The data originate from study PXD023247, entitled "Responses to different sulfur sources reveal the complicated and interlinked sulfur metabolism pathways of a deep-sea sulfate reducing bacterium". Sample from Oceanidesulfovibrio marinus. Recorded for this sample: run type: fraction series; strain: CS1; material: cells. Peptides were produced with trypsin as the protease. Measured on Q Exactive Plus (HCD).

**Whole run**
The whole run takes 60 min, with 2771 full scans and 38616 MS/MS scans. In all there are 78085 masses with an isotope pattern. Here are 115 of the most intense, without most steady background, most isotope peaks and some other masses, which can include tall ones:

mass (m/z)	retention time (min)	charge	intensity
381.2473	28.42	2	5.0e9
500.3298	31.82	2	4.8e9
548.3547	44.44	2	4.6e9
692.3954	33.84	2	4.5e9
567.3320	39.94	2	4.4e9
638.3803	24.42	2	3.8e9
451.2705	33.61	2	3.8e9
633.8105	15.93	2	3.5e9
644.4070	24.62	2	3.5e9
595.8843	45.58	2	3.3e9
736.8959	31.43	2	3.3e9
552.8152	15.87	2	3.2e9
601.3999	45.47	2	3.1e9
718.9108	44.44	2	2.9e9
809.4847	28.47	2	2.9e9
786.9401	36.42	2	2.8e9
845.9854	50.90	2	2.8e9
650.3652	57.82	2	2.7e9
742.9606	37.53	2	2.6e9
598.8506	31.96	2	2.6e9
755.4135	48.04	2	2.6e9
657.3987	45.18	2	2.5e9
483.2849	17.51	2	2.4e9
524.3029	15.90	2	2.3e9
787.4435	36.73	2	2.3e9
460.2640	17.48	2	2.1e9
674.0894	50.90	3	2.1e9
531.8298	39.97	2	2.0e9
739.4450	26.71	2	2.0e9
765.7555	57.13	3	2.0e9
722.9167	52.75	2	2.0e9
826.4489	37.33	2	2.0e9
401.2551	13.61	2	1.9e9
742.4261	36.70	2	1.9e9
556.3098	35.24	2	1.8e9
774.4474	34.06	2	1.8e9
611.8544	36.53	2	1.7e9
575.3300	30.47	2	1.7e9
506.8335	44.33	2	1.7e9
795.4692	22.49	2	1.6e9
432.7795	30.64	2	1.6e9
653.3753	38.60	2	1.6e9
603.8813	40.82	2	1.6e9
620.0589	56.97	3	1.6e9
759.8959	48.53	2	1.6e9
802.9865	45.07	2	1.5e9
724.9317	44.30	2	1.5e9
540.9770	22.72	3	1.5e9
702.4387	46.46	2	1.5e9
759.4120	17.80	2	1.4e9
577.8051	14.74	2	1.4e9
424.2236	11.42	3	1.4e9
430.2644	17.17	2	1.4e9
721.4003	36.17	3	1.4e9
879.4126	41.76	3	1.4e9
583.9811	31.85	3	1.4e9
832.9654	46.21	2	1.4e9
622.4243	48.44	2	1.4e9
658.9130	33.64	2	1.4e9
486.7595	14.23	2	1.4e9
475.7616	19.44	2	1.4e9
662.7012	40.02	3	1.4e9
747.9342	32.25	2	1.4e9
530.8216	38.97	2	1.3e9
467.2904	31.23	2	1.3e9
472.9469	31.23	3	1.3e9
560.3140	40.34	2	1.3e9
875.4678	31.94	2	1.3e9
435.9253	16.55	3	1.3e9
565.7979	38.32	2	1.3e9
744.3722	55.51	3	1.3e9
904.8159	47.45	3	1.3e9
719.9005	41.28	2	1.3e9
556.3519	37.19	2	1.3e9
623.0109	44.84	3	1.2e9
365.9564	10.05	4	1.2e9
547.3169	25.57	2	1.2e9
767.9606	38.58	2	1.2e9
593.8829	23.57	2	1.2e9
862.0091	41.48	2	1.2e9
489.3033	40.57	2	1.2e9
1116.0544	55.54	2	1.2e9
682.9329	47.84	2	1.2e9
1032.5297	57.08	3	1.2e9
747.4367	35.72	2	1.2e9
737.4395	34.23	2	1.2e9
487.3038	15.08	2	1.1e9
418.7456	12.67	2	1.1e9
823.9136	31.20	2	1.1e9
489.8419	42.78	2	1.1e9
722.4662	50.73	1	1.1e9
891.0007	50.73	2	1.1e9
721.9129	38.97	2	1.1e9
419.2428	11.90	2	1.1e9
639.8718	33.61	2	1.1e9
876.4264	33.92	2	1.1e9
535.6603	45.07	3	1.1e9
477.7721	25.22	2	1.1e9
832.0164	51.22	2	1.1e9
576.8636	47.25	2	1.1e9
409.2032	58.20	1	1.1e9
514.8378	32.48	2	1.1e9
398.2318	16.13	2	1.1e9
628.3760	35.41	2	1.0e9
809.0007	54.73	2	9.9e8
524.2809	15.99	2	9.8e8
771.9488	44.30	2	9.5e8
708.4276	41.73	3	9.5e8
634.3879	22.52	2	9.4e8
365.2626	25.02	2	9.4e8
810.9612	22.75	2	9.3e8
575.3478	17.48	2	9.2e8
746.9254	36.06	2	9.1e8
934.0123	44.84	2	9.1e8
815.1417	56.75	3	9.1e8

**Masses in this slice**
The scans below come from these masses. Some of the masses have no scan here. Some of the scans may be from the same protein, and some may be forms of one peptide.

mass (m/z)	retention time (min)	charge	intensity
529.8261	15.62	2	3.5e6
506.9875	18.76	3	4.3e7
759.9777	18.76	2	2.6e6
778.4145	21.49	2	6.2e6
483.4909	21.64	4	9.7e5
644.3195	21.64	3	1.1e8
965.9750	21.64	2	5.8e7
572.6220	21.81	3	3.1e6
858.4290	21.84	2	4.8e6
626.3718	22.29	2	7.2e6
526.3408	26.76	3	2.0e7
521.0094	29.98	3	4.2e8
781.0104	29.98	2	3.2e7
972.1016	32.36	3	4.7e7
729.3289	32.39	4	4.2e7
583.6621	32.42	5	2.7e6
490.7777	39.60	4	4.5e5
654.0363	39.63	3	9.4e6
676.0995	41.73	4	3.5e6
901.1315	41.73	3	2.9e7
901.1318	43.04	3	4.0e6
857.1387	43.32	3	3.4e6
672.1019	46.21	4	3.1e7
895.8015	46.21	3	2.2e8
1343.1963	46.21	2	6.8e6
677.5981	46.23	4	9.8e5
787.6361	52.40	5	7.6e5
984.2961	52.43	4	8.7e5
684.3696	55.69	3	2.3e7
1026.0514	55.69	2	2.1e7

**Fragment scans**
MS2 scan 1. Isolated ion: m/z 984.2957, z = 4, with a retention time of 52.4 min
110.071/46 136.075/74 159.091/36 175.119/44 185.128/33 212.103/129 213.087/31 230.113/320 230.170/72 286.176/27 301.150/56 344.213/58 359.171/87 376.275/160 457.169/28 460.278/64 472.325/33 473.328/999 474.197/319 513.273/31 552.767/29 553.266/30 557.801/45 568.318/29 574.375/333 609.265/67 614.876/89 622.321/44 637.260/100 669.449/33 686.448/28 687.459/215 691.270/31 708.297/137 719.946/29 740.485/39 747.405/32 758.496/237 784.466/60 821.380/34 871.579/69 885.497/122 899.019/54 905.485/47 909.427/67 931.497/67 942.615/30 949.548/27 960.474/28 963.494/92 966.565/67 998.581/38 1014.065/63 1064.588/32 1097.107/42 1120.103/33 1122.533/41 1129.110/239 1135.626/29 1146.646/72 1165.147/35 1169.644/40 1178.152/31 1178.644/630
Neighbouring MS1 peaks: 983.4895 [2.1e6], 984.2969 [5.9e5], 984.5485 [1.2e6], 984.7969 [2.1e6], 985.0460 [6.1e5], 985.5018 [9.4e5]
Marked peaks:
| m/z | ion |
|---|---|
| 473.328 | y2 |
| 1178.644 | b17++ |
| 574.375 | y3 |
| 230.113 | internal-TQ |
| 474.197 | internal-PNFD |
| 1129.110 | b16++ |
| 758.496 | y5 |
| 687.459 | y4 |
| 376.275 | y1 |
| 708.297 | internal-PNFDYA |
| 212.103 | internal-PN |
| 637.260 | internal-PNFDY |
| 614.876 | b7++ |
| 359.171 | internal-PNF |
| 136.075 | Y immonium |
| 230.170 | intact tag |
| 871.579 | y6 |
| 1014.065 | b14++ |
| 784.466 | b10++ |
| 344.213 | b1 |
| 899.019 | b12++ |
| 1169.644 | b17-H2O++ |
| 740.485 | y5-H2O |
| 669.449 | y4-H2O |
| 1120.103 | b16-H2O++ |
| 185.128 | internal-AL |
| 1064.588 | b15++ |
| 942.615 | y7 |
| 719.946 | b9++ |
| 949.548 | b13++ |
| 286.176 | internal-ALT |
Peptide candidates:
#1 [TMT6plex]-NPALVM[Oxidation]K[TMT6plex]PIETQTETEVPNFDYAIALTPK[TMT6plex] (prob. 0.99)
Source protein: Pyruvate:ferredoxin oxidoreductase (nifJ, A0ABX6NC80)

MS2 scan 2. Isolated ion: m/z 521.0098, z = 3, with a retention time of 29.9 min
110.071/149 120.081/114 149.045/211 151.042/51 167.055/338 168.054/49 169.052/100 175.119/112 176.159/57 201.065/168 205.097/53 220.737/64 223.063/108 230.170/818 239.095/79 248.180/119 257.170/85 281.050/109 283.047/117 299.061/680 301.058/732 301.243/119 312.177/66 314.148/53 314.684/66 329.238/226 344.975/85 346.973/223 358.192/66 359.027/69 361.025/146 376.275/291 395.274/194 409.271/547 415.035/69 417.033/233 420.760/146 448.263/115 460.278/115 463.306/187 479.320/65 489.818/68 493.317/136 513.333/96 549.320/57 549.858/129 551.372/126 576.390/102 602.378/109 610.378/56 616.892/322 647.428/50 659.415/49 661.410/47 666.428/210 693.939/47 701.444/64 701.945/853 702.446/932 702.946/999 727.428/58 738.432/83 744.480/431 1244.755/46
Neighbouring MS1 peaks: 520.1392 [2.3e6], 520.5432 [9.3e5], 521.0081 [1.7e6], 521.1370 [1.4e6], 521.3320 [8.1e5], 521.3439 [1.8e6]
Marked peaks:
| m/z | ion |
|---|---|
| 230.170 | intact tag |
| 409.271 | b3++ |
| 744.480 | y5 |
| 616.892 | y7++ |
| 376.275 | y1 |
| 329.238 | b1 |
| 463.306 | y2 |
| 493.317 | b5++ |
| 549.858 | b6++ |
| 551.372 | y6++ |
| 301.243 | a1 |
| 460.278 | b2 |
| 576.390 | y3 |
| 647.428 | y4 |
Peptide candidates:
#1 [TMT6plex]-VMK[TMT6plex]PALSK[TMT6plex] (prob. 0.99)
Source protein: Pyruvate:ferredoxin oxidoreductase (nifJ, A0ABX6NC80)

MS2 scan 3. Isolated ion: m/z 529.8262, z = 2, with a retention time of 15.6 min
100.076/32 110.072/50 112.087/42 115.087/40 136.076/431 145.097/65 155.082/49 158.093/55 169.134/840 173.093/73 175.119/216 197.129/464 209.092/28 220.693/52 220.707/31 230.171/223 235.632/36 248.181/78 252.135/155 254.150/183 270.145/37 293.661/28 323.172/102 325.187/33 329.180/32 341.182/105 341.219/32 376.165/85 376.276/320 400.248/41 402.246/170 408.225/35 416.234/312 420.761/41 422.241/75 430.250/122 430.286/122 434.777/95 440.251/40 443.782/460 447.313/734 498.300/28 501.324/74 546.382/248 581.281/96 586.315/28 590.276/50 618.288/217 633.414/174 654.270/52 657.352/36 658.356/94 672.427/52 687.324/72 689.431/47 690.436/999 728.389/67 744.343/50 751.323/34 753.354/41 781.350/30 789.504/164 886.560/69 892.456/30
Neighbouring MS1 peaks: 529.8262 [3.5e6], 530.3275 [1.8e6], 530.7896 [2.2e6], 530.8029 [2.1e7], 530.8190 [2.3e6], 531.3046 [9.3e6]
Marked peaks:
| m/z | ion |
|---|---|
| 690.436 | y5 |
| 169.134 | internal-PV-CO |
| 447.313 | y2 |
| 197.129 | internal-PV |
| 443.782 | y7++ |
| 376.276 | y1 |
| 546.382 | y3 |
| 230.171 | intact tag |
| 254.150 | internal-PVG |
| 633.414 | y4 |
| 789.504 | y6 |
| 252.135 | b3-H2O |
| 430.286 | y2-NH3 |
| 341.182 | internal-PVGS |
| 434.777 | y7-H2O++ |
| 173.093 | b2 |
| 886.560 | y7 |
| 145.097 | a2 |
| 672.427 | y5-H2O |
| 155.082 | b2-H2O |
| 440.251 | internal-PVGSV |
| 270.145 | b3 |
| 408.225 | b5-H2O |
Peptide candidates:
#1 ATPVGSVAK[TMT6plex] (prob. 0.99)
Source protein: Pyruvate:ferredoxin oxidoreductase (nifJ, A0ABX6NC80)

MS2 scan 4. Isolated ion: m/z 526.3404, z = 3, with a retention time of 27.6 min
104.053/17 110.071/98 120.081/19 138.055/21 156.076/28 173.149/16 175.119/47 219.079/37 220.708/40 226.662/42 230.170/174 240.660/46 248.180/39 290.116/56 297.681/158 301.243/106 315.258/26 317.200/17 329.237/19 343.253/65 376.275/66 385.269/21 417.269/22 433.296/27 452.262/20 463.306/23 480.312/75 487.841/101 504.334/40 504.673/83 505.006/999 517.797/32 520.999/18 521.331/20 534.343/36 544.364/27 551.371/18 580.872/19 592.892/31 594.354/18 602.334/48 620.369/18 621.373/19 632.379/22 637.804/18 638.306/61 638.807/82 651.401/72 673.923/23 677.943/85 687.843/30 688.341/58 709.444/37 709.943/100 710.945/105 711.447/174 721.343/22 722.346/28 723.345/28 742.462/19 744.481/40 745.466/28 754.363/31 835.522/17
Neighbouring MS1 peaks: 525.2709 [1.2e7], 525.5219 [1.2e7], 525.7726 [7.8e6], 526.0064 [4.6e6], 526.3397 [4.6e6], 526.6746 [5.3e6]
Against scan 2, this peptide measures about 15.99 Da heavier. Shared peaks include that scan's b1, y1, y2, y5 and y6++. Moved by the same mass, divided by the ion's charge: scan 2's b3++ to 417.269.
Marked peaks:
| m/z | ion |
|---|---|
| 505.006 | p-CH4SO+++ |
| 230.170 | intact tag |
| 301.243 | a1 |
| 376.275 | y1 |
| 744.481 | y5 |
| 463.306 | y2 |
| 417.269 | b3++ |
| 329.237 | b1 |
| 551.371 | y6++ |
| 104.053 | M immonium |
Peptide candidates:
#1 [TMT6plex]-VM[Oxidation]K[TMT6plex]PALSK[TMT6plex] (prob. 0.90)
Source protein: Pyruvate:ferredoxin oxidoreductase (nifJ, A0ABX6NC80)

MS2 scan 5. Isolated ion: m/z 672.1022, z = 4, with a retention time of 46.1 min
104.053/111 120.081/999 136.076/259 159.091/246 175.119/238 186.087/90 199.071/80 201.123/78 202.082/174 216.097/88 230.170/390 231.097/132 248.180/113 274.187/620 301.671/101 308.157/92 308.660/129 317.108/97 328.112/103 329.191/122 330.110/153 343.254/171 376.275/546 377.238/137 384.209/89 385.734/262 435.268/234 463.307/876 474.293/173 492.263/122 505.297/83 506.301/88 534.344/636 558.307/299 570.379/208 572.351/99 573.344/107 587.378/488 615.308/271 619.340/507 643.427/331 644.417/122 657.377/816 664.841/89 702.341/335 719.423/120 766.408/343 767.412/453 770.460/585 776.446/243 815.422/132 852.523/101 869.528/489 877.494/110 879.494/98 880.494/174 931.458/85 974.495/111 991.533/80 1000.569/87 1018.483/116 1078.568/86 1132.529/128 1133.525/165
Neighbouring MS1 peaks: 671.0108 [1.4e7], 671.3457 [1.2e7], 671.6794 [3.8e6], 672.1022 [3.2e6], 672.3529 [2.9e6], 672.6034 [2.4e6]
Marked peaks:
| m/z | ion |
|---|---|
| 463.307 | y2 |
| 657.377 | b4 |
| 534.344 | y3 |
| 770.460 | b5 |
| 376.275 | y1 |
| 869.528 | b6 |
| 230.170 | intact tag |
| 558.307 | b3 |
| 136.076 | Y immonium |
| 776.446 | y6 |
| 719.423 | y5 |
| 104.053 | M immonium |
| 877.494 | y7 |
| 216.097 | internal-TGG |
| 1000.569 | b7 |
| 1078.568 | y9 |
| 991.533 | y8 |
Peptide candidates:
#1 [TMT6plex]-DVNVLVMDTEVYSNTGGQASK[TMT6plex] (prob. 0.99)
Source protein: Pyruvate:ferredoxin oxidoreductase (nifJ, A0ABX6NC80)

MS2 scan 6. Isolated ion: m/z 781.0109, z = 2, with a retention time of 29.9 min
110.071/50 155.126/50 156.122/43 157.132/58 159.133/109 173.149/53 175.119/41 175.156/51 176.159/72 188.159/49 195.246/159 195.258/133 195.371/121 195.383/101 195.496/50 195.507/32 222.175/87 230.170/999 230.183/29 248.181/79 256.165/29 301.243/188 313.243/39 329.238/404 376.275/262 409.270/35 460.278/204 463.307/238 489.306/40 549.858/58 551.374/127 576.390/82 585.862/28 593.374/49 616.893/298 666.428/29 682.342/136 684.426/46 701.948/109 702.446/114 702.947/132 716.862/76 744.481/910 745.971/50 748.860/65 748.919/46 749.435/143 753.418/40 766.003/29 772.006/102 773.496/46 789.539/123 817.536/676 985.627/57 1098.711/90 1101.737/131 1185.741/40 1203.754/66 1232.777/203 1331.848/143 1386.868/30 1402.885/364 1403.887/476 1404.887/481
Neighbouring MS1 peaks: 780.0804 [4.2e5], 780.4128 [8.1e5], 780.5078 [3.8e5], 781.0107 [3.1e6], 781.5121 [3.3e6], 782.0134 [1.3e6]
Same neutral mass as scan 2, at another charge and at about the same time. The peaks in common include that scan's b2, b6++, y1, y2, y3, y5, y6++ and y7++.
Marked peaks:
| m/z | ion |
|---|---|
| 230.170 | intact tag |
| 744.481 | y5 |
| 817.536 | b3 |
| 329.238 | b1 |
| 616.893 | y7++ |
| 376.275 | y1 |
| 463.307 | y2 |
| 460.278 | b2 |
| 1232.777 | y7 |
| 301.243 | a1 |
| 1101.737 | y6 |
| 551.374 | y6++ |
| 789.539 | a3 |
| 772.006 | p-H2O++ |
| 1098.711 | b6 |
| 576.390 | y3 |
| 549.858 | b6++ |
| 985.627 | b5 |
| 593.374 | b7++ |
| 1185.741 | b7 |
| 489.306 | internal-MK[TMT6plex] |
Peptide candidates:
#1 [TMT6plex]-VMK[TMT6plex]PALSK[TMT6plex] (prob. 0.99)
Source protein: Pyruvate:ferredoxin oxidoreductase (nifJ, A0ABX6NC80)

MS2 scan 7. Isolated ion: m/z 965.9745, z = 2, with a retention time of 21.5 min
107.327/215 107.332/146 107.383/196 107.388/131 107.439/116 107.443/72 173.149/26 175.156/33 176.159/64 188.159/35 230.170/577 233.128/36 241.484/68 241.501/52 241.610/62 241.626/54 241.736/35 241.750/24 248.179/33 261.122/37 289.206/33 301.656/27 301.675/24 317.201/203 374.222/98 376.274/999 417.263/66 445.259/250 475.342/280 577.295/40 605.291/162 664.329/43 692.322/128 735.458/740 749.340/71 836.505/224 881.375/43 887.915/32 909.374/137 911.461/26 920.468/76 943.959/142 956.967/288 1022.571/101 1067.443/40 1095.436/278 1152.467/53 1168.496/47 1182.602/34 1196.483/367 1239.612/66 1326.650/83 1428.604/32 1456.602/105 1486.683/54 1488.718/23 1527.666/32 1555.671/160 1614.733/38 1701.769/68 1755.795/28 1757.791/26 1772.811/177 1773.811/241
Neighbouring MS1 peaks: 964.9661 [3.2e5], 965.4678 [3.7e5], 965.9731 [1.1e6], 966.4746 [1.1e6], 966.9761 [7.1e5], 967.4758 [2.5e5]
Marked peaks:
| m/z | ion |
|---|---|
| 376.274 | y1 |
| 735.458 | y4 |
| 230.170 | intact tag |
| 1196.483 | b10 |
| 956.967 | p-H2O++ |
| 475.342 | y2 |
| 1095.436 | b9 |
| 445.259 | b3 |
| 836.505 | y5 |
| 317.201 | b1 |
| 605.291 | b4 |
| 1555.671 | b13 |
| 909.374 | b7 |
| 692.322 | b5 |
| 1456.602 | b12 |
| 1022.571 | y7 |
| 374.222 | b2 |
| 1326.650 | y10 |
| 749.340 | b6 |
| 1239.612 | y9 |
| 417.263 | a3 |
| 1486.683 | y11 |
| 1168.496 | a10 |
| 664.329 | a5 |
| 881.375 | a7 |
| 1067.443 | a9 |
| 577.295 | a4 |
| 1614.733 | y13 |
| 261.122 | internal-PY |
| 233.128 | internal-PY-CO |
| 1182.602 | y8 |
| 289.206 | a1 |
| 1527.666 | a13 |
| 1428.604 | a12 |
Peptide candidates:
#1 [TMT6plex]-SGAC[Carbamidomethyl]SGC[Carbamidomethyl]GETPYVK[TMT6plex] (prob. 0.99)
Source protein: Pyruvate:ferredoxin oxidoreductase (nifJ, A0ABX6NC80)

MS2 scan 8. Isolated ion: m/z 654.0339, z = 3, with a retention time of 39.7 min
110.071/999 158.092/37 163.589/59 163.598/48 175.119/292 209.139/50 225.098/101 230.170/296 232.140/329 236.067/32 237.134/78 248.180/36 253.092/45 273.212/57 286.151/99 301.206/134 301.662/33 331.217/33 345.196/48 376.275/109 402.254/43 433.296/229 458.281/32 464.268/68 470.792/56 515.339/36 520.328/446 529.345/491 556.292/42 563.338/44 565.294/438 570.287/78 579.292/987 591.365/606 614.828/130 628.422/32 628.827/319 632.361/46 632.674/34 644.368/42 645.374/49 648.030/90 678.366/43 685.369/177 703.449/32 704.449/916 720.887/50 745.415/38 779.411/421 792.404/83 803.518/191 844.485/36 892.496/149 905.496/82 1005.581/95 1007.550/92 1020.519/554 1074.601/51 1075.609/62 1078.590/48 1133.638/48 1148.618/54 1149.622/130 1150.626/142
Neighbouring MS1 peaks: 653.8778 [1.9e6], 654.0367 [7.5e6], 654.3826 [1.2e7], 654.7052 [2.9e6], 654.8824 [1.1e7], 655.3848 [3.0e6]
Marked peaks:
| m/z | ion |
|---|---|
| 110.071 | H immonium |
| 579.292 | b9++ |
| 704.449 | y5 |
| 591.365 | y4 |
| 1020.519 | b8 |
| 520.328 | y3 |
| 628.827 | b10++ |
| 230.170 | intact tag |
| 433.296 | y2 |
| 803.518 | y6 |
| 685.369 | b11++ |
| 376.275 | y1 |
| 225.098 | internal-DH-CO |
| 648.030 | p-H2O+++ |
| 792.404 | b6 |
| 905.496 | b7 |
| 237.134 | internal-HV |
| 570.287 | b9-H2O++ |
| 470.792 | y7++ |
| 720.887 | b12++ |
| 209.139 | internal-HV-CO |
| 345.196 | b1 |
| 253.092 | internal-DH |
| 678.366 | b4 |
| 458.281 | b2 |
Peptide candidates:
#1 [TMT6plex]-DIGYGGLDHVLASGK[TMT6plex] (prob. 0.99)
Source protein: Pyruvate:ferredoxin oxidoreductase (nifJ, A0ABX6NC80)

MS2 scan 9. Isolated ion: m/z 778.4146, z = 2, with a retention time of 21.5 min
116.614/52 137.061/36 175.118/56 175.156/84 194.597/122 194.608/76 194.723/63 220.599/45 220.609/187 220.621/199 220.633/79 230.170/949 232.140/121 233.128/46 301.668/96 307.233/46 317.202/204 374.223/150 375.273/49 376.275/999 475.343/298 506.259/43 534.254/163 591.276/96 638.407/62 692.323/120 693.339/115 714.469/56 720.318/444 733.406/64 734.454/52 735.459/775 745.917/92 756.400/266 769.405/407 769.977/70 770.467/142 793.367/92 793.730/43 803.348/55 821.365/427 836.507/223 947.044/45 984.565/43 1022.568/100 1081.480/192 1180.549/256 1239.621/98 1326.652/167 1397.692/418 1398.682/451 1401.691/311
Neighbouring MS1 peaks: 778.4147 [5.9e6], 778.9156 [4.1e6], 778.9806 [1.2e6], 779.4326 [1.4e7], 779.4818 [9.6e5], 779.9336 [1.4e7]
Relative to scan 7, this peptide measures about 375.12 Da lighter. Shared peaks include scan 7's b1, b2, y1, y2, y4, y5, y7 and y9. Shifted by that mass: that scan's b7 to 534.254 (b3 here), b9 to 720.318 (b5 here), b10 to 821.365 (b6 here), b12 to 1081.480 (b8 here), b13 to 1180.549 (b9 here).
Marked peaks:
| m/z | ion |
|---|---|
| 376.275 | y1 |
| 230.170 | intact tag |
| 735.459 | y4 |
| 720.318 | b5 |
| 821.365 | b6 |
| 769.405 | p-H2O++ |
| 475.343 | y2 |
| 1180.549 | b9 |
| 836.507 | y5 |
| 317.202 | b1 |
| 1081.480 | b8 |
| 534.254 | b3 |
| 374.223 | b2 |
| 692.323 | a5 |
| 1022.568 | y7 |
| 1239.621 | y9 |
| 591.276 | b4 |
| 793.367 | a6 |
| 638.407 | y3 |
| 803.348 | b6-H2O |
| 506.259 | a3 |
Peptide candidates:
#1 [TMT6plex]-SGC[Carbamidomethyl]GETPYVK[TMT6plex] (prob. 0.99)
Source protein: Pyruvate:ferredoxin oxidoreductase (nifJ, A0ABX6NC80)

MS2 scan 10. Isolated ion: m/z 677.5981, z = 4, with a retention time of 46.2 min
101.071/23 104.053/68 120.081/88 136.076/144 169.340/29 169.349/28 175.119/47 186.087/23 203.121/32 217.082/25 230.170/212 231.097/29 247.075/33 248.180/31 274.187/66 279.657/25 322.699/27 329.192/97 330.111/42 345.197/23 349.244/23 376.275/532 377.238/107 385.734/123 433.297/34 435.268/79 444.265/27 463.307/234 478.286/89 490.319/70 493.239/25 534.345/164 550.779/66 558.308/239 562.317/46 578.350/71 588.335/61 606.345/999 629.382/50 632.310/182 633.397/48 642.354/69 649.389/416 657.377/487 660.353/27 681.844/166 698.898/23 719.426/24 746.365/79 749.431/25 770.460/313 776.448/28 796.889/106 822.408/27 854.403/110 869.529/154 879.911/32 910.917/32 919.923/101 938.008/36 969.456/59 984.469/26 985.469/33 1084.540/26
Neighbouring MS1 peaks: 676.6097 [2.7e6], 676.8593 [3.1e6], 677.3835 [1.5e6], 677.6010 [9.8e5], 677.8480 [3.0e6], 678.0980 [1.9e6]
Marked peaks: no ion series assigned
Peptide candidates: unidentified

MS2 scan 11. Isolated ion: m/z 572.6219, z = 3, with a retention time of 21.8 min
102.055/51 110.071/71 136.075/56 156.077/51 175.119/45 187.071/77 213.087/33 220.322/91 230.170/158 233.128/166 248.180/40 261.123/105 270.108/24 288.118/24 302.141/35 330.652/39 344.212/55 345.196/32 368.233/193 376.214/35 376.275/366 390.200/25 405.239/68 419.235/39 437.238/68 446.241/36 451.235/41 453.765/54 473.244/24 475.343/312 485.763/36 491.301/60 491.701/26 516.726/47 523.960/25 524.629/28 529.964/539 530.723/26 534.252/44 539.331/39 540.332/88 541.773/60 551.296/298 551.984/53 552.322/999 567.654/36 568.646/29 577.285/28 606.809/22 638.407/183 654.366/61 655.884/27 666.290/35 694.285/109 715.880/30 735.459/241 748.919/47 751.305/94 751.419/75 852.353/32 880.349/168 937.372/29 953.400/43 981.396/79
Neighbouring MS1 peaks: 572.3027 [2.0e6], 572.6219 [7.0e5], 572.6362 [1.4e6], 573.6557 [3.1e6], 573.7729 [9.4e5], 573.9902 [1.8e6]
Against scan 9, this peptide measures about 160.03 Da heavier. Recurring here: that scan's y1, y2, y3 and y4. Moved by the same mass: scan 9's b2 to 534.252 (b3 here), b3 to 694.285 (b4 here), b4 to 751.305 (b5 here), b5 to 880.349 (b6 here), b6 to 981.396 (b7 here).
Marked peaks:
| m/z | ion |
|---|---|
| 376.275 | y1 |
| 475.343 | y2 |
| 735.459 | y4 |
| 368.233 | y4++ |
| 638.407 | y3 |
| 880.349 | b6 |
| 230.170 | intact tag |
| 694.285 | b4 |
| 751.305 | b5 |
| 981.396 | b7 |
| 136.075 | Y immonium |
| 102.055 | E immonium |
| 534.252 | b3 |
| 953.400 | a7 |
| 666.290 | a4 |
| 852.353 | a6 |
| 390.200 | b1 |
| 288.118 | internal-GET |
| 270.108 | internal-GET-H2O |
Peptide candidates:
#1 [TMT6plex]-C[Carbamidomethyl]SGC[Carbamidomethyl]GETPYVK[TMT6plex] (prob. 0.99)
Source protein: Pyruvate:ferredoxin oxidoreductase (nifJ, A0ABX6NC80)

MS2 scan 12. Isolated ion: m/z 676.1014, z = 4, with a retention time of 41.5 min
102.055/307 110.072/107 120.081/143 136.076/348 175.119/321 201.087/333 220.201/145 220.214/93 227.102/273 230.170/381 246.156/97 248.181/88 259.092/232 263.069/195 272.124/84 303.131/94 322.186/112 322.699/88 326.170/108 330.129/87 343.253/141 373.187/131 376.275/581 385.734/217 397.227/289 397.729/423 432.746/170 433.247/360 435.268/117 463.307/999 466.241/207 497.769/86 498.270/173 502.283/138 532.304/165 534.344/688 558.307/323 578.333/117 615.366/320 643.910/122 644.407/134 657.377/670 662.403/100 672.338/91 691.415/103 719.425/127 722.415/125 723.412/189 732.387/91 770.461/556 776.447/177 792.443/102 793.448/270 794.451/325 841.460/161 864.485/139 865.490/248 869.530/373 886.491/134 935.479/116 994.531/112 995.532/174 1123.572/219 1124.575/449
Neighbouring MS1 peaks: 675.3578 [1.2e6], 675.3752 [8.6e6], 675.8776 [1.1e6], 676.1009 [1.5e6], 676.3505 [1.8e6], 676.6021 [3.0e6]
Against scan 5, the neutral mass is about 16.00 Da heavier. The peaks in common include scan 5's b4, b5, b6, y1, y2, y3, y5 and y6.
Marked peaks:
| m/z | ion |
|---|---|
| 463.307 | y2 |
| 534.344 | y3 |
| 657.377 | b4 |
| 376.275 | y1 |
| 770.461 | b5 |
| 230.170 | intact tag |
| 869.530 | b6 |
| 136.076 | Y immonium |
| 558.307 | b3 |
| 102.055 | E immonium |
| 776.447 | y6 |
| 719.425 | y5 |
| 662.403 | y4 |
| 303.131 | internal-SNT |
| 322.699 | y4-H2O++ |
Peptide candidates:
#1 [TMT6plex]-DVNVLVM[Oxidation]DTEVYSNTGGQASK[TMT6plex] (prob. 0.99)
Source protein: Pyruvate:ferredoxin oxidoreductase (nifJ, A0ABX6NC80)

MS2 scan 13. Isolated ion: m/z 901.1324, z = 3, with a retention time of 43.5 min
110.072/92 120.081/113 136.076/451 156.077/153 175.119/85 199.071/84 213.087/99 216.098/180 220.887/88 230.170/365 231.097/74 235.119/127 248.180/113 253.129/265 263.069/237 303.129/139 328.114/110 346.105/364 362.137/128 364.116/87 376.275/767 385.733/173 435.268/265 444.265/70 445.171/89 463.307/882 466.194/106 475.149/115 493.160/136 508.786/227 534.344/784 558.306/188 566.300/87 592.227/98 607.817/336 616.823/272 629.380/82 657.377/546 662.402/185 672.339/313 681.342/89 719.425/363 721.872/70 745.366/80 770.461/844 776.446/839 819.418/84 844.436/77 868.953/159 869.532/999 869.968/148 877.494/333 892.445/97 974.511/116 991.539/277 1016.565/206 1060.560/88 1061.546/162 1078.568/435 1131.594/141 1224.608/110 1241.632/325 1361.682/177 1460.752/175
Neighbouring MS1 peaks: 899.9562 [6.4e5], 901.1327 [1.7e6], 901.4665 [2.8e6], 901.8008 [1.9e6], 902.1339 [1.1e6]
Same neutral mass as scan 12, in a different charge state, but 2 min later. Recurring here: that scan's b5, b6, y1, y2, y3, y4, y5 and y6.
Marked peaks:
| m/z | ion |
|---|---|
| 869.532 | b6 |
| 463.307 | y2 |
| 770.461 | b5 |
| 776.446 | y6 |
| 534.344 | y3 |
| 376.275 | y1 |
| 657.377 | b4 |
| 136.076 | Y immonium |
| 1078.568 | y9 |
| 230.170 | intact tag |
| 346.105 | internal-M[Oxidation]DT-H2O |
| 719.425 | y5 |
| 877.494 | y7 |
| 1241.632 | y10 |
| 991.539 | y8 |
| 263.069 | internal-M[Oxidation]D |
| 1016.565 | b7 |
| 558.306 | b3 |
| 662.402 | y4 |
| 216.098 | internal-NT |
| 1361.682 | b10 |
| 1460.752 | b11 |
| 1061.546 | y9-NH3 |
| 1131.594 | b8 |
| 303.129 | internal-SNT |
| 493.160 | internal-M[Oxidation]DTE |
| 362.137 | internal-VM[Oxidation]D |
| 974.511 | y8-NH3 |
| 1224.608 | y10-NH3 |
| 466.194 | internal-YSNT |
| 213.087 | internal-TE-H2O |
| 1060.560 | y9-H2O |
| 364.116 | internal-M[Oxidation]DT |
| 629.380 | a4 |
| 231.097 | internal-TE |
| 444.265 | b2 |
Peptide candidates:
#1 [TMT6plex]-DVNVLVM[Oxidation]DTEVYSNTGGQASK[TMT6plex] (prob. 0.99)
Source protein: Pyruvate:ferredoxin oxidoreductase (nifJ, A0ABX6NC80)

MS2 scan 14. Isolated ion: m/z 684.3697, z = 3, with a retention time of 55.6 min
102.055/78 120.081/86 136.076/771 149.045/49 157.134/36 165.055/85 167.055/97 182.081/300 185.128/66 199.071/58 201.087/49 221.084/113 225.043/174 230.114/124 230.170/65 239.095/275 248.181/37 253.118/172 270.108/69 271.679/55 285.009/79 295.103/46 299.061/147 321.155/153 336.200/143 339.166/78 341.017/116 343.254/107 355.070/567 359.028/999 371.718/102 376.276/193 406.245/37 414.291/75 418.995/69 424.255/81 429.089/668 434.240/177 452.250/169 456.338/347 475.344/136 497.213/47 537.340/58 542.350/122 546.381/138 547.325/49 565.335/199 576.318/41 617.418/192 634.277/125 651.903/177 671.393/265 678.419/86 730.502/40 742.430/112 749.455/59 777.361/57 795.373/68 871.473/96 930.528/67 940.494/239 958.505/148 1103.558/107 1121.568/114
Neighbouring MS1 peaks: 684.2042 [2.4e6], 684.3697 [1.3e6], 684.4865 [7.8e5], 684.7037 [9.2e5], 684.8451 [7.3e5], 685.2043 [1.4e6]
Marked peaks:
| m/z | ion |
|---|---|
| 136.076 | Y immonium |
| 182.081 | y1 |
| 671.393 | b4 |
| 940.494 | b7-H2O |
| 565.335 | internal-PGPSLI |
| 253.118 | y2 |
| 452.250 | internal-PGPSL |
| 958.505 | b7 |
| 542.350 | b3 |
| 1121.568 | b8 |
| 742.430 | b5 |
| 1103.558 | b8-H2O |
| 871.473 | b6 |
| 102.055 | E immonium |
| 339.166 | internal-PGPS |
| 414.291 | b2 |
| 930.528 | y9 |
| 230.170 | intact tag |
Peptide candidates:
#1 [TMT6plex]-AIQEAESYPGPSLIIAY (prob. 0.98)
Source protein: Pyruvate:ferredoxin oxidoreductase (nifJ, A0ABX6NC80)

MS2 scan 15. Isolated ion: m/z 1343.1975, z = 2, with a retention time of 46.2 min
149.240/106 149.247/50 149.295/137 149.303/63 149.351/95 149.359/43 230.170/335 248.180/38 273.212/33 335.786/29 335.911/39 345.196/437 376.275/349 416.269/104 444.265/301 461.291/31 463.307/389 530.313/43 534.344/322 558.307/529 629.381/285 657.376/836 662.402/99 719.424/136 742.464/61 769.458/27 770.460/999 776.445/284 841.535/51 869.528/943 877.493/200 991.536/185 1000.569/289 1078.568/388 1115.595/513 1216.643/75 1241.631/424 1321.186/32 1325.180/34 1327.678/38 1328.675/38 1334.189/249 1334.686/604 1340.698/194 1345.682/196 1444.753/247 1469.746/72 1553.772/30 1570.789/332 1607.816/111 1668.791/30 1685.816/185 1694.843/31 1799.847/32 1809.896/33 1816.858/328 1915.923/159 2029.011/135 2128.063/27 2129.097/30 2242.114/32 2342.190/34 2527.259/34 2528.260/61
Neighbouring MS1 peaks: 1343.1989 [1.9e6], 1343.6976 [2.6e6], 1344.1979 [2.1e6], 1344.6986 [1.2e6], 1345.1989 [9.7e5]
Same neutral mass as scan 5, in a different charge state and at about the same time. Shared peaks include that scan's y1, y2, y3, y5, y6, y7, y8 and y9.
Marked peaks:
| m/z | ion |
|---|---|
| 770.460 | b5 |
| 869.528 | b6 |
| 657.376 | b4 |
| 1334.686 | p-NH3++ |
| 558.307 | b3 |
| 1115.595 | b8 |
| 345.196 | b1 |
| 1241.631 | y10 |
| 463.307 | y2 |
| 1078.568 | y9 |
| 376.275 | y1 |
| 230.170 | intact tag |
| 1570.789 | y13 |
| 1816.858 | y15 |
| 534.344 | y3 |
| 444.265 | b2 |
| 1000.569 | b7 |
| 629.381 | a4 |
| 776.445 | y6 |
| 1334.189 | p-H2O++ |
| 1444.753 | b11 |
| 877.493 | y7 |
| 1345.682 | b10 |
| 1340.698 | y11 |
| 1685.816 | y14 |
| 991.536 | y8 |
| 1915.923 | y16 |
| 719.424 | y5 |
| 2029.011 | y17 |
| 1607.816 | b12 |
| 416.269 | a2 |
| 662.402 | y4 |
| 1216.643 | b9 |
| 1469.746 | y12 |
| 742.464 | a5 |
| 841.535 | a6 |
| 530.313 | a3 |
| 1328.675 | b10-H2O isotope |
| 1327.678 | b10-H2O |
| 2242.114 | y19 |
| 1694.843 | b13 |
| 1553.772 | y13-NH3 |
| 1668.791 | y14-NH3 |
| 2128.063 | y18 |
Peptide candidates:
#1 [TMT6plex]-DVNVLVMDTEVYSNTGGQASK[TMT6plex] (prob. 0.99)
Source protein: Pyruvate:ferredoxin oxidoreductase (nifJ, A0ABX6NC80)

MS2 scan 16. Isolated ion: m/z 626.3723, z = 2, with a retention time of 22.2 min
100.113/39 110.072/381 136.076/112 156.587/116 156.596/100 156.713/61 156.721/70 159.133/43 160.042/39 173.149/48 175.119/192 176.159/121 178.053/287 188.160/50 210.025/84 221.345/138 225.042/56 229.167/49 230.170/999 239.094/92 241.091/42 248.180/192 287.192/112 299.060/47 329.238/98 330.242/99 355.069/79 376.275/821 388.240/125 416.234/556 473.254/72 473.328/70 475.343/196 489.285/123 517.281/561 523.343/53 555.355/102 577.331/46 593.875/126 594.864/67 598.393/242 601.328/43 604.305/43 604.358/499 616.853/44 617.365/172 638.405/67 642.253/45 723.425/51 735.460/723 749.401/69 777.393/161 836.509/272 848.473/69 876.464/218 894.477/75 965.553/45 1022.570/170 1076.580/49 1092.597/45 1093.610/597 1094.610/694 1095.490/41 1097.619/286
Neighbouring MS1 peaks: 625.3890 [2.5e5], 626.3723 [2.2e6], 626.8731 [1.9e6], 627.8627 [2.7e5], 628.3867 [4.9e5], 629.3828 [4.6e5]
Relative to scan 9, this peptide measures about 304.08 Da lighter. Recurring here: scan 9's y1, y2, y3, y4 and y5. Moved by the same mass: that scan's b4 to 287.192 (b1 here), b5 to 416.234 (b2 here), b6 to 517.281 (b3 here), b8 to 777.393 (b5 here), b9 to 876.464 (b6 here).
Marked peaks:
| m/z | ion |
|---|---|
| 230.170 | intact tag |
| 376.275 | y1 |
| 735.460 | y4 |
| 517.281 | b3 |
| 416.234 | b2 |
| 836.509 | y5 |
| 876.464 | b6 |
| 475.343 | y2 |
| 617.365 | p-H2O++ |
| 777.393 | b5 |
| 388.240 | a2 |
| 489.285 | a3 |
| 136.076 | Y immonium |
| 287.192 | b1 |
| 848.473 | a6 |
| 749.401 | a5 |
| 638.405 | y3 |
| 965.553 | y6 |
Peptide candidates:
#1 [TMT6plex]-GETPYVK[TMT6plex] (prob. 0.99)
Source protein: Pyruvate:ferredoxin oxidoreductase (nifJ, A0ABX6NC80)

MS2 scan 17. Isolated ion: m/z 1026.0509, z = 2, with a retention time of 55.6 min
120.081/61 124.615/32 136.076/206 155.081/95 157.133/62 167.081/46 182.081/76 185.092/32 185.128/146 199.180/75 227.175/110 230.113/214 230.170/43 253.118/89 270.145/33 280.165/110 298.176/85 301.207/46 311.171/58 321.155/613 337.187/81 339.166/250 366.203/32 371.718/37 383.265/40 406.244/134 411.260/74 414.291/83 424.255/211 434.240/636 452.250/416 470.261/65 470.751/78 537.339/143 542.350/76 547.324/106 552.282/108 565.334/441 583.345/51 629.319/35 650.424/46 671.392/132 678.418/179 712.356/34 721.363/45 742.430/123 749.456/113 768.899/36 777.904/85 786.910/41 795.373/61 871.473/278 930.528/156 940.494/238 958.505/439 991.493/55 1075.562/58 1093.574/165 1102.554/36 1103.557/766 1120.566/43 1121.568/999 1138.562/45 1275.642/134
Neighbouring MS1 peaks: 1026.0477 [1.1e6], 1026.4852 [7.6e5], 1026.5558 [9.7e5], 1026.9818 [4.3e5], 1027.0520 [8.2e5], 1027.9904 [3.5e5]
Same neutral mass as scan 14, at another charge and at about the same time. The peaks in common include scan 14's b4, b5, b6, b7, b8, y1, y2 and y9.
Marked peaks:
| m/z | ion |
|---|---|
| 1121.568 | b8 |
| 1103.557 | b8-H2O |
| 565.334 | internal-PGPSLI |
| 958.505 | b7 |
| 452.250 | internal-PGPSL |
| 871.473 | b6 |
| 339.166 | internal-PGPS |
| 940.494 | b7-H2O |
| 136.076 | Y immonium |
| 1093.574 | a8 |
| 930.528 | y9 |
| 185.128 | internal-IA |
| 1275.642 | b10 |
| 671.392 | b4 |
| 742.430 | b5 |
| 280.165 | internal-PSL-H2O |
| 227.175 | internal-LI |
| 155.081 | internal-PG |
| 253.118 | y2 |
| 298.176 | internal-PSL |
| 414.291 | b2 |
| 182.081 | y1 |
| 542.350 | b3 |
| 199.180 | internal-LI-CO |
| 411.260 | internal-PSLI |
| 157.133 | internal-IA-CO |
| 301.207 | b1 |
| 167.081 | internal-PS-H2O |
| 230.170 | intact tag |
| 366.203 | y3 |
| 185.092 | internal-PS |
Peptide candidates:
#1 [TMT6plex]-AIQEAESYPGPSLIIAY (prob. 0.99)
Source protein: Pyruvate:ferredoxin oxidoreductase (nifJ, A0ABX6NC80)

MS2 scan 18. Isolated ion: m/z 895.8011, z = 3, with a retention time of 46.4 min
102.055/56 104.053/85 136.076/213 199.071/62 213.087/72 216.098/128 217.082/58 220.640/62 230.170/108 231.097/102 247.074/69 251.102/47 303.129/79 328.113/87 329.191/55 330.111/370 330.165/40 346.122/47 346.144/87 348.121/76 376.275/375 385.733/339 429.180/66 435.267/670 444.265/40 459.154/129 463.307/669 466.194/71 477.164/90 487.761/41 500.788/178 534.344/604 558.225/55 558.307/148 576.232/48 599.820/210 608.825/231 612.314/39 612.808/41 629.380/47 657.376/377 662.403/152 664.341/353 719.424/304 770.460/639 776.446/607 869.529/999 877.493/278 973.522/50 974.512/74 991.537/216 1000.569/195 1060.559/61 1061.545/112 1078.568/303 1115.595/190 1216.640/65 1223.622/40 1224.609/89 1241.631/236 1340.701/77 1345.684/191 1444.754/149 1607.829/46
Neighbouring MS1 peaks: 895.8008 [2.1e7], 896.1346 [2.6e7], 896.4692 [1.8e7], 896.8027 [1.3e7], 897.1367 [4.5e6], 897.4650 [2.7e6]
The same neutral mass as scan 15, in a different charge state and at about the same time. The peaks in common include that scan's y4, y5, y6, y7, y8, y9, y10 and y11.
Marked peaks:
| m/z | ion |
|---|---|
| 869.529 | b6 |
| 463.307 | y2 |
| 770.460 | b5 |
| 776.446 | y6 |
| 534.344 | y3 |
| 657.376 | b4 |
| 376.275 | y1 |
| 330.111 | internal-MDT-H2O |
| 719.424 | y5 |
| 1078.568 | y9 |
| 877.493 | y7 |
| 1241.631 | y10 |
| 991.537 | y8 |
| 136.076 | Y immonium |
| 1000.569 | b7 |
| 1345.684 | b10 |
| 1115.595 | b8 |
| 662.403 | y4 |
| 1444.754 | b11 |
| 558.307 | b3 |
| 216.098 | internal-NT |
| 1061.545 | y9-NH3 |
| 230.170 | intact tag |
| 231.097 | internal-TE |
| 477.164 | internal-MDTE |
| 1224.609 | y10-NH3 |
| 346.144 | internal-VMD |
| 328.113 | internal-DTE-H2O |
| 104.053 | M immonium |
| 303.129 | internal-SNT |
| 1340.701 | y11 |
| 348.121 | internal-MDT |
| 974.512 | y8-NH3 |
| 213.087 | internal-TE-H2O |
| 466.194 | internal-YSNT |
| 247.074 | internal-MD |
| 1216.640 | b9 |
| 199.071 | internal-DT-H2O |
| 1060.559 | y9-H2O |
| 217.082 | internal-DT |
| 102.055 | E immonium |
| 973.522 | y8-H2O |
| 629.380 | a4 |
| 251.102 | internal-YS |
| 346.122 | internal-DTE |
| 1607.829 | b12 |
| 487.761 | y8-NH3++ |
| 612.808 | y10-NH3++ |
| 1223.622 | y10-H2O |
| 444.265 | b2 |
| 330.165 | internal-TEV |
| 612.314 | y10-H2O++ |
Peptide candidates:
#1 [TMT6plex]-DVNVLVMDTEVYSNTGGQASK[TMT6plex] (prob. 0.99)
Source protein: Pyruvate:ferredoxin oxidoreductase (nifJ, A0ABX6NC80)

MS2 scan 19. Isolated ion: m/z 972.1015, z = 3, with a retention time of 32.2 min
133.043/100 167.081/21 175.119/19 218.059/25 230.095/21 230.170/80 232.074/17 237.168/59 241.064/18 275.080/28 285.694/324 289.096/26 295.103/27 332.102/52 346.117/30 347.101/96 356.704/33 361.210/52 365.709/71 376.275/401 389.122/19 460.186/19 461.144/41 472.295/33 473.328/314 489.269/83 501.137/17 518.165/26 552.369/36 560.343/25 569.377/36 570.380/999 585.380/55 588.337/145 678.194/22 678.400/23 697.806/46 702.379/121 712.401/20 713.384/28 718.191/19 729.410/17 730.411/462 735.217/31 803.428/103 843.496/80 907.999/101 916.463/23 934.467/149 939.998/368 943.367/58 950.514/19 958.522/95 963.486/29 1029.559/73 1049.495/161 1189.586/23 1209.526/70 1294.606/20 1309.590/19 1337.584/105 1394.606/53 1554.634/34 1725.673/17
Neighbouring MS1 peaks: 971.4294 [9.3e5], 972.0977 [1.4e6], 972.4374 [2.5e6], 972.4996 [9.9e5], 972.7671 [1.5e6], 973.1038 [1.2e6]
Marked peaks:
| m/z | ion |
|---|---|
| 570.380 | y3 |
| 730.411 | y4 |
| 376.275 | y1 |
| 285.694 | y3++ |
| 473.328 | y2 |
| 1049.495 | b7 |
| 934.467 | b6 |
| 588.337 | b3 |
| 702.379 | b4 |
| 1337.584 | b9 |
| 803.428 | b5 |
| 133.043 | C(cam) immonium |
| 347.101 | internal-C[Carbamidomethyl]AD |
| 958.522 | y6 |
| 489.269 | b2 |
| 843.496 | y5 |
| 230.170 | intact tag |
| 1029.559 | y7 |
| 365.709 | y4++ |
| 1209.526 | b8 |
| 237.168 | y2++ |
| 1394.606 | b10 |
| 361.210 | b1 |
| 332.102 | internal-C[Carbamidomethyl]GN |
| 461.144 | internal-DC[Carbamidomethyl]QG |
| 552.369 | y3-H2O |
| 1554.634 | b11 |
| 346.117 | internal-C[Carbamidomethyl]QG |
| 713.384 | y4-NH3 |
| 275.080 | internal-NC[Carbamidomethyl] |
| 289.096 | internal-C[Carbamidomethyl]Q |
| 218.059 | internal-GC[Carbamidomethyl] |
| 560.343 | a3 |
| 1189.586 | y8 |
| 916.463 | b6-H2O |
| 712.401 | y4-H2O |
| 1309.590 | a9 |
| 389.122 | internal-GC[Carbamidomethyl]GN |
| 460.186 | internal-C[Carbamidomethyl]ADI |
| 232.074 | internal-C[Carbamidomethyl]A |
Peptide candidates:
#1 [TMT6plex]-MQVNTMDC[Carbamidomethyl]QGC[Carbamidomethyl]GNC[Carbamidomethyl]ADIC[Carbamidomethyl]PPK[TMT6plex] (prob. 0.99)
Source protein: Pyruvate:ferredoxin oxidoreductase (nifJ, A0ABX6NC80)

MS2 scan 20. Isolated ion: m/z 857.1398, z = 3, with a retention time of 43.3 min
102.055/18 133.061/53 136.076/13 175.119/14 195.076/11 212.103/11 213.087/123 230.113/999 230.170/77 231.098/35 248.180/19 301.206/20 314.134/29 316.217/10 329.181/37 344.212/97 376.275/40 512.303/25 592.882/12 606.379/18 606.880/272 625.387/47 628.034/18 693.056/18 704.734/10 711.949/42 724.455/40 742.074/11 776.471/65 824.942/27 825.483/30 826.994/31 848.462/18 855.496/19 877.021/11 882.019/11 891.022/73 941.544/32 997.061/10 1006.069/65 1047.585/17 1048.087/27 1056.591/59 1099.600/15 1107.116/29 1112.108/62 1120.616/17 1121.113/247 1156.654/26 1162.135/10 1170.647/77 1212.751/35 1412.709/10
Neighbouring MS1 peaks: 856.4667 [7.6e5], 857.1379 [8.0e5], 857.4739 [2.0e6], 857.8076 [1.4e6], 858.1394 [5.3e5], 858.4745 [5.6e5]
Marked peaks:
| m/z | ion |
|---|---|
| 230.113 | y2 |
| 606.880 | b7++ |
| 1121.113 | b16++ |
| 213.087 | y2-NH3 |
| 344.212 | b1 |
| 1170.647 | b17++ |
| 230.170 | intact tag |
| 891.022 | b12++ |
| 776.471 | b10++ |
| 1006.069 | b14++ |
| 1112.108 | b16-H2O++ |
| 1056.591 | b15++ |
| 133.061 | y1 |
| 625.387 | b4 |
| 711.949 | b9++ |
| 724.455 | b5 |
| 329.181 | y3 |
| 231.098 | internal-ET |
| 1212.751 | b7 |
| 941.544 | b13++ |
| 826.994 | b11++ |
| 1048.087 | b15-NH3++ |
| 512.303 | b3 |
| 855.496 | b6 |
| 102.055 | E immonium |
| 1047.585 | b15-H2O++ |
| 212.103 | y2-H2O |
| 882.019 | b12-H2O++ |
| 997.061 | b14-H2O++ |
| 316.217 | a1 |
| 1162.135 | b17-NH3++ |
Peptide candidates:
#1 [TMT6plex]-NPALVMK[TMT6plex]PIETQTETEVPN (prob. 0.99)
Source protein: Pyruvate:ferredoxin oxidoreductase (nifJ, A0ABX6NC80)

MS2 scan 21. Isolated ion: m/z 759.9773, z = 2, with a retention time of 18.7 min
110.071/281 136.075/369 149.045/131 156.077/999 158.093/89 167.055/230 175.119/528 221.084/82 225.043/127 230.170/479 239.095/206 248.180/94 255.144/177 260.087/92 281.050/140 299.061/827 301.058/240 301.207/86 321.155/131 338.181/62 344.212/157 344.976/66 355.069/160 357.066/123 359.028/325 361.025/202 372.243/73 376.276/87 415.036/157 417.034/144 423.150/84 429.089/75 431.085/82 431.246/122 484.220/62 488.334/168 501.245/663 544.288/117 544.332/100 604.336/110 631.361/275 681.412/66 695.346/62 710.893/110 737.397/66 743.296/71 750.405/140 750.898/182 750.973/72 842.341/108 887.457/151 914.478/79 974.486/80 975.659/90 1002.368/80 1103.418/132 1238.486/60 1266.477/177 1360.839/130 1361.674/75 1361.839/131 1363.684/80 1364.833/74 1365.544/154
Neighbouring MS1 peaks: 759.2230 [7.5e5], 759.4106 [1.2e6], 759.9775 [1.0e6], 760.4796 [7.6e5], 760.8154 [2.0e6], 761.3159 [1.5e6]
Marked peaks:
| m/z | ion |
|---|---|
| 230.170 | intact tag |
| 488.334 | y4++ |
| 544.288 | b4 |
| 975.659 | y4 |
| 376.276 | y1 |
| 301.207 | b1 |
| 372.243 | b2 |
| 750.973 | p-H2O++ |
Peptide candidates:
#1 [TMT6plex]-AAGDEIK[TMT6plex]K[TMT6plex] (prob. 0.90)
Source protein: Pyruvate:ferredoxin oxidoreductase (nifJ, A0ABX6NC80)
Probable second peptide in the scan: [TMT6plex]-NSLSPGEQSTIR [z=2] - y1 175.119, b2 431.246, b3 544.332, y5 604.336, b4 631.361, y8 887.457, b7 914.478, y9 974.486

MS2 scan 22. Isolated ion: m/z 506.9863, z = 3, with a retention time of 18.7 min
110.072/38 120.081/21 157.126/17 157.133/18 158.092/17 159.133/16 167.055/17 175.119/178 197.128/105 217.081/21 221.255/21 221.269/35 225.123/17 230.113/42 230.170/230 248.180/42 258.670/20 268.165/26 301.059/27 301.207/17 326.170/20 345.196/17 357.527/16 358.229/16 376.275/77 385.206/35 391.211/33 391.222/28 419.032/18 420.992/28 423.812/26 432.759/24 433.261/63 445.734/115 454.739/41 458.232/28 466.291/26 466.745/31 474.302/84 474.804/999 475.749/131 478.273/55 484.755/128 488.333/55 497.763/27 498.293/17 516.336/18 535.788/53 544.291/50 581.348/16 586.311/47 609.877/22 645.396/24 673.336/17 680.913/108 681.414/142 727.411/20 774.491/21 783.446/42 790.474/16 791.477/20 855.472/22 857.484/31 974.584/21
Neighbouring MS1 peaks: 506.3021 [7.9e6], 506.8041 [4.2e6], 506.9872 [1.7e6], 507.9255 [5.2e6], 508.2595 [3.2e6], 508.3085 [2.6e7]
Same neutral mass as scan 21, at another charge and at about the same time. Recurring here: scan 21's b1, b4, y1 and y4++.
Marked peaks:
| m/z | ion |
|---|---|
| 230.170 | intact tag |
| 376.275 | y1 |
| 488.333 | y4++ |
| 544.291 | b4 |
| 423.812 | y3++ |
| 609.877 | y7++ |
| 301.207 | b1 |
| 673.336 | b5 |
Peptide candidates:
#1 [TMT6plex]-AAGDEIK[TMT6plex]K[TMT6plex] (prob. 0.90)
Source protein: Pyruvate:ferredoxin oxidoreductase (nifJ, A0ABX6NC80)

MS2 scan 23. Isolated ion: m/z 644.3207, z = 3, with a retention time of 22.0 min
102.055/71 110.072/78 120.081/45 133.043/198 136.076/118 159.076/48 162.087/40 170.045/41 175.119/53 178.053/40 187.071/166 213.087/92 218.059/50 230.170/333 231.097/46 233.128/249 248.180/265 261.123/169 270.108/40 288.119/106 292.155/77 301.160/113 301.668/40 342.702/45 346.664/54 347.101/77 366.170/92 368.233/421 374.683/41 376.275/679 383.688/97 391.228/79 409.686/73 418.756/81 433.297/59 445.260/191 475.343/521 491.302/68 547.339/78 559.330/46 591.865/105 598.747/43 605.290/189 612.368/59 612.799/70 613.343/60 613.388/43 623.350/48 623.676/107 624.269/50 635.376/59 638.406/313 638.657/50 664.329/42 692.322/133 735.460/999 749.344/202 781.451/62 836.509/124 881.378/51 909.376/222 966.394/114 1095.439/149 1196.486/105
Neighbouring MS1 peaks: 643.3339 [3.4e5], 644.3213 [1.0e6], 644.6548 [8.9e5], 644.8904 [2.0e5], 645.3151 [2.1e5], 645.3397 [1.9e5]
Same neutral mass as scan 7, in a different charge state. The peaks in common include that scan's b6, b7, b9, b10, y1, y2, y4 and y5.
Marked peaks:
| m/z | ion |
|---|---|
| 735.460 | y4 |
| 376.275 | y1 |
| 475.343 | y2 |
| 368.233 | y4++ |
| 230.170 | intact tag |
| 638.406 | y3 |
| 233.128 | internal-PY-CO |
| 909.376 | b7 |
| 749.344 | b6 |
| 133.043 | C(cam) immonium |
| 445.260 | b3 |
| 605.290 | b4 |
| 261.123 | internal-PY |
| 187.071 | internal-GE |
| 1095.439 | b9 |
| 692.322 | b5 |
| 836.509 | y5 |
| 136.076 | Y immonium |
| 966.394 | b8 |
| 288.119 | internal-GET |
| 1196.486 | b10 |
| 213.087 | internal-ET-H2O |
| 418.756 | y5++ |
| 347.101 | internal-C[Carbamidomethyl]GE |
| 102.055 | E immonium |
| 881.378 | a7 |
| 218.059 | internal-GC[Carbamidomethyl] |
| 159.076 | internal-GE-CO |
| 231.097 | internal-ET |
| 664.329 | a5 |
| 270.108 | internal-GET-H2O |
Peptide candidates:
#1 [TMT6plex]-SGAC[Carbamidomethyl]SGC[Carbamidomethyl]GETPYVK[TMT6plex] (prob. 0.99)
Source protein: Pyruvate:ferredoxin oxidoreductase (nifJ, A0ABX6NC80)

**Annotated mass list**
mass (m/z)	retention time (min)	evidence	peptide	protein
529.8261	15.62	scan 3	ATPVGSVAK[TMT6plex]	nifJ
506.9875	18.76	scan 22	[TMT6plex]-AAGDEIK[TMT6plex]K[TMT6plex]	nifJ
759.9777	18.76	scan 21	[TMT6plex]-AAGDEIK[TMT6plex]K[TMT6plex]	nifJ
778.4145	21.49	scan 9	[TMT6plex]-SGC[Carbamidomethyl]GETPYVK[TMT6plex]	nifJ
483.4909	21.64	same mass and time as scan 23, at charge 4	[TMT6plex]-SGAC[Carbamidomethyl]SGC[Carbamidomethyl]GETPYVK[TMT6plex]	nifJ
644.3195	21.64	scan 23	[TMT6plex]-SGAC[Carbamidomethyl]SGC[Carbamidomethyl]GETPYVK[TMT6plex]	nifJ
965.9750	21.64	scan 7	[TMT6plex]-SGAC[Carbamidomethyl]SGC[Carbamidomethyl]GETPYVK[TMT6plex]	nifJ
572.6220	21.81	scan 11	[TMT6plex]-C[Carbamidomethyl]SGC[Carbamidomethyl]GETPYVK[TMT6plex]	nifJ
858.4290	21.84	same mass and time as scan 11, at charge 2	[TMT6plex]-C[Carbamidomethyl]SGC[Carbamidomethyl]GETPYVK[TMT6plex]	nifJ
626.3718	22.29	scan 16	[TMT6plex]-GETPYVK[TMT6plex]	nifJ
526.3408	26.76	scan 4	[TMT6plex]-VM[Oxidation]K[TMT6plex]PALSK[TMT6plex]	nifJ
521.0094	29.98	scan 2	[TMT6plex]-VMK[TMT6plex]PALSK[TMT6plex]	nifJ
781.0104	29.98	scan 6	[TMT6plex]-VMK[TMT6plex]PALSK[TMT6plex]	nifJ
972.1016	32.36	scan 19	[TMT6plex]-MQVNTMDC[Carbamidomethyl]QGC[Carbamidomethyl]GNC[Carbamidomethyl]ADIC[Carbamidomethyl]PPK[TMT6plex]	nifJ
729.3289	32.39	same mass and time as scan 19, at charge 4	[TMT6plex]-MQVNTMDC[Carbamidomethyl]QGC[Carbamidomethyl]GNC[Carbamidomethyl]ADIC[Carbamidomethyl]PPK[TMT6plex]	nifJ
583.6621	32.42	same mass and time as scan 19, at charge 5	[TMT6plex]-MQVNTMDC[Carbamidomethyl]QGC[Carbamidomethyl]GNC[Carbamidomethyl]ADIC[Carbamidomethyl]PPK[TMT6plex]	nifJ
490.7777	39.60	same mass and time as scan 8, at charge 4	[TMT6plex]-DIGYGGLDHVLASGK[TMT6plex]	nifJ
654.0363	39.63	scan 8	[TMT6plex]-DIGYGGLDHVLASGK[TMT6plex]	nifJ
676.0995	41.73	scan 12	[TMT6plex]-DVNVLVM[Oxidation]DTEVYSNTGGQASK[TMT6plex]	nifJ
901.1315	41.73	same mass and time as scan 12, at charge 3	[TMT6plex]-DVNVLVM[Oxidation]DTEVYSNTGGQASK[TMT6plex]	nifJ
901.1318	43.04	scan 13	[TMT6plex]-DVNVLVM[Oxidation]DTEVYSNTGGQASK[TMT6plex]	nifJ
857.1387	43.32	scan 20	[TMT6plex]-NPALVMK[TMT6plex]PIETQTETEVPN	nifJ
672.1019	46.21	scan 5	[TMT6plex]-DVNVLVMDTEVYSNTGGQASK[TMT6plex]	nifJ
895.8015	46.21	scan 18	[TMT6plex]-DVNVLVMDTEVYSNTGGQASK[TMT6plex]	nifJ
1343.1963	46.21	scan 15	[TMT6plex]-DVNVLVMDTEVYSNTGGQASK[TMT6plex]	nifJ
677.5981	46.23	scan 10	unassigned	-
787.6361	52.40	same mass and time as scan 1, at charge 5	[TMT6plex]-NPALVM[Oxidation]K[TMT6plex]PIETQTETEVPNFDYAIALTPK[TMT6plex]	nifJ
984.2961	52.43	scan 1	[TMT6plex]-NPALVM[Oxidation]K[TMT6plex]PIETQTETEVPNFDYAIALTPK[TMT6plex]	nifJ
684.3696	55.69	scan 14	[TMT6plex]-AIQEAESYPGPSLIIAY	nifJ
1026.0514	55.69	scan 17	[TMT6plex]-AIQEAESYPGPSLIIAY	nifJ

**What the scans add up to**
- Scans 1, 2, 3, 4, 5, 6, 7, 8, 9, 11, 12, 13, 14, 15, 16, 17, 18, 19, 20, 21, 22 and 23: 13 peptides of Pyruvate:ferredoxin oxidoreductase (nifJ, A0ABX6NC80). These scans cover residues 735-784, 806-819, 907-914, 927-934, 972-1016 and 1056-1072 of its 1219 residues.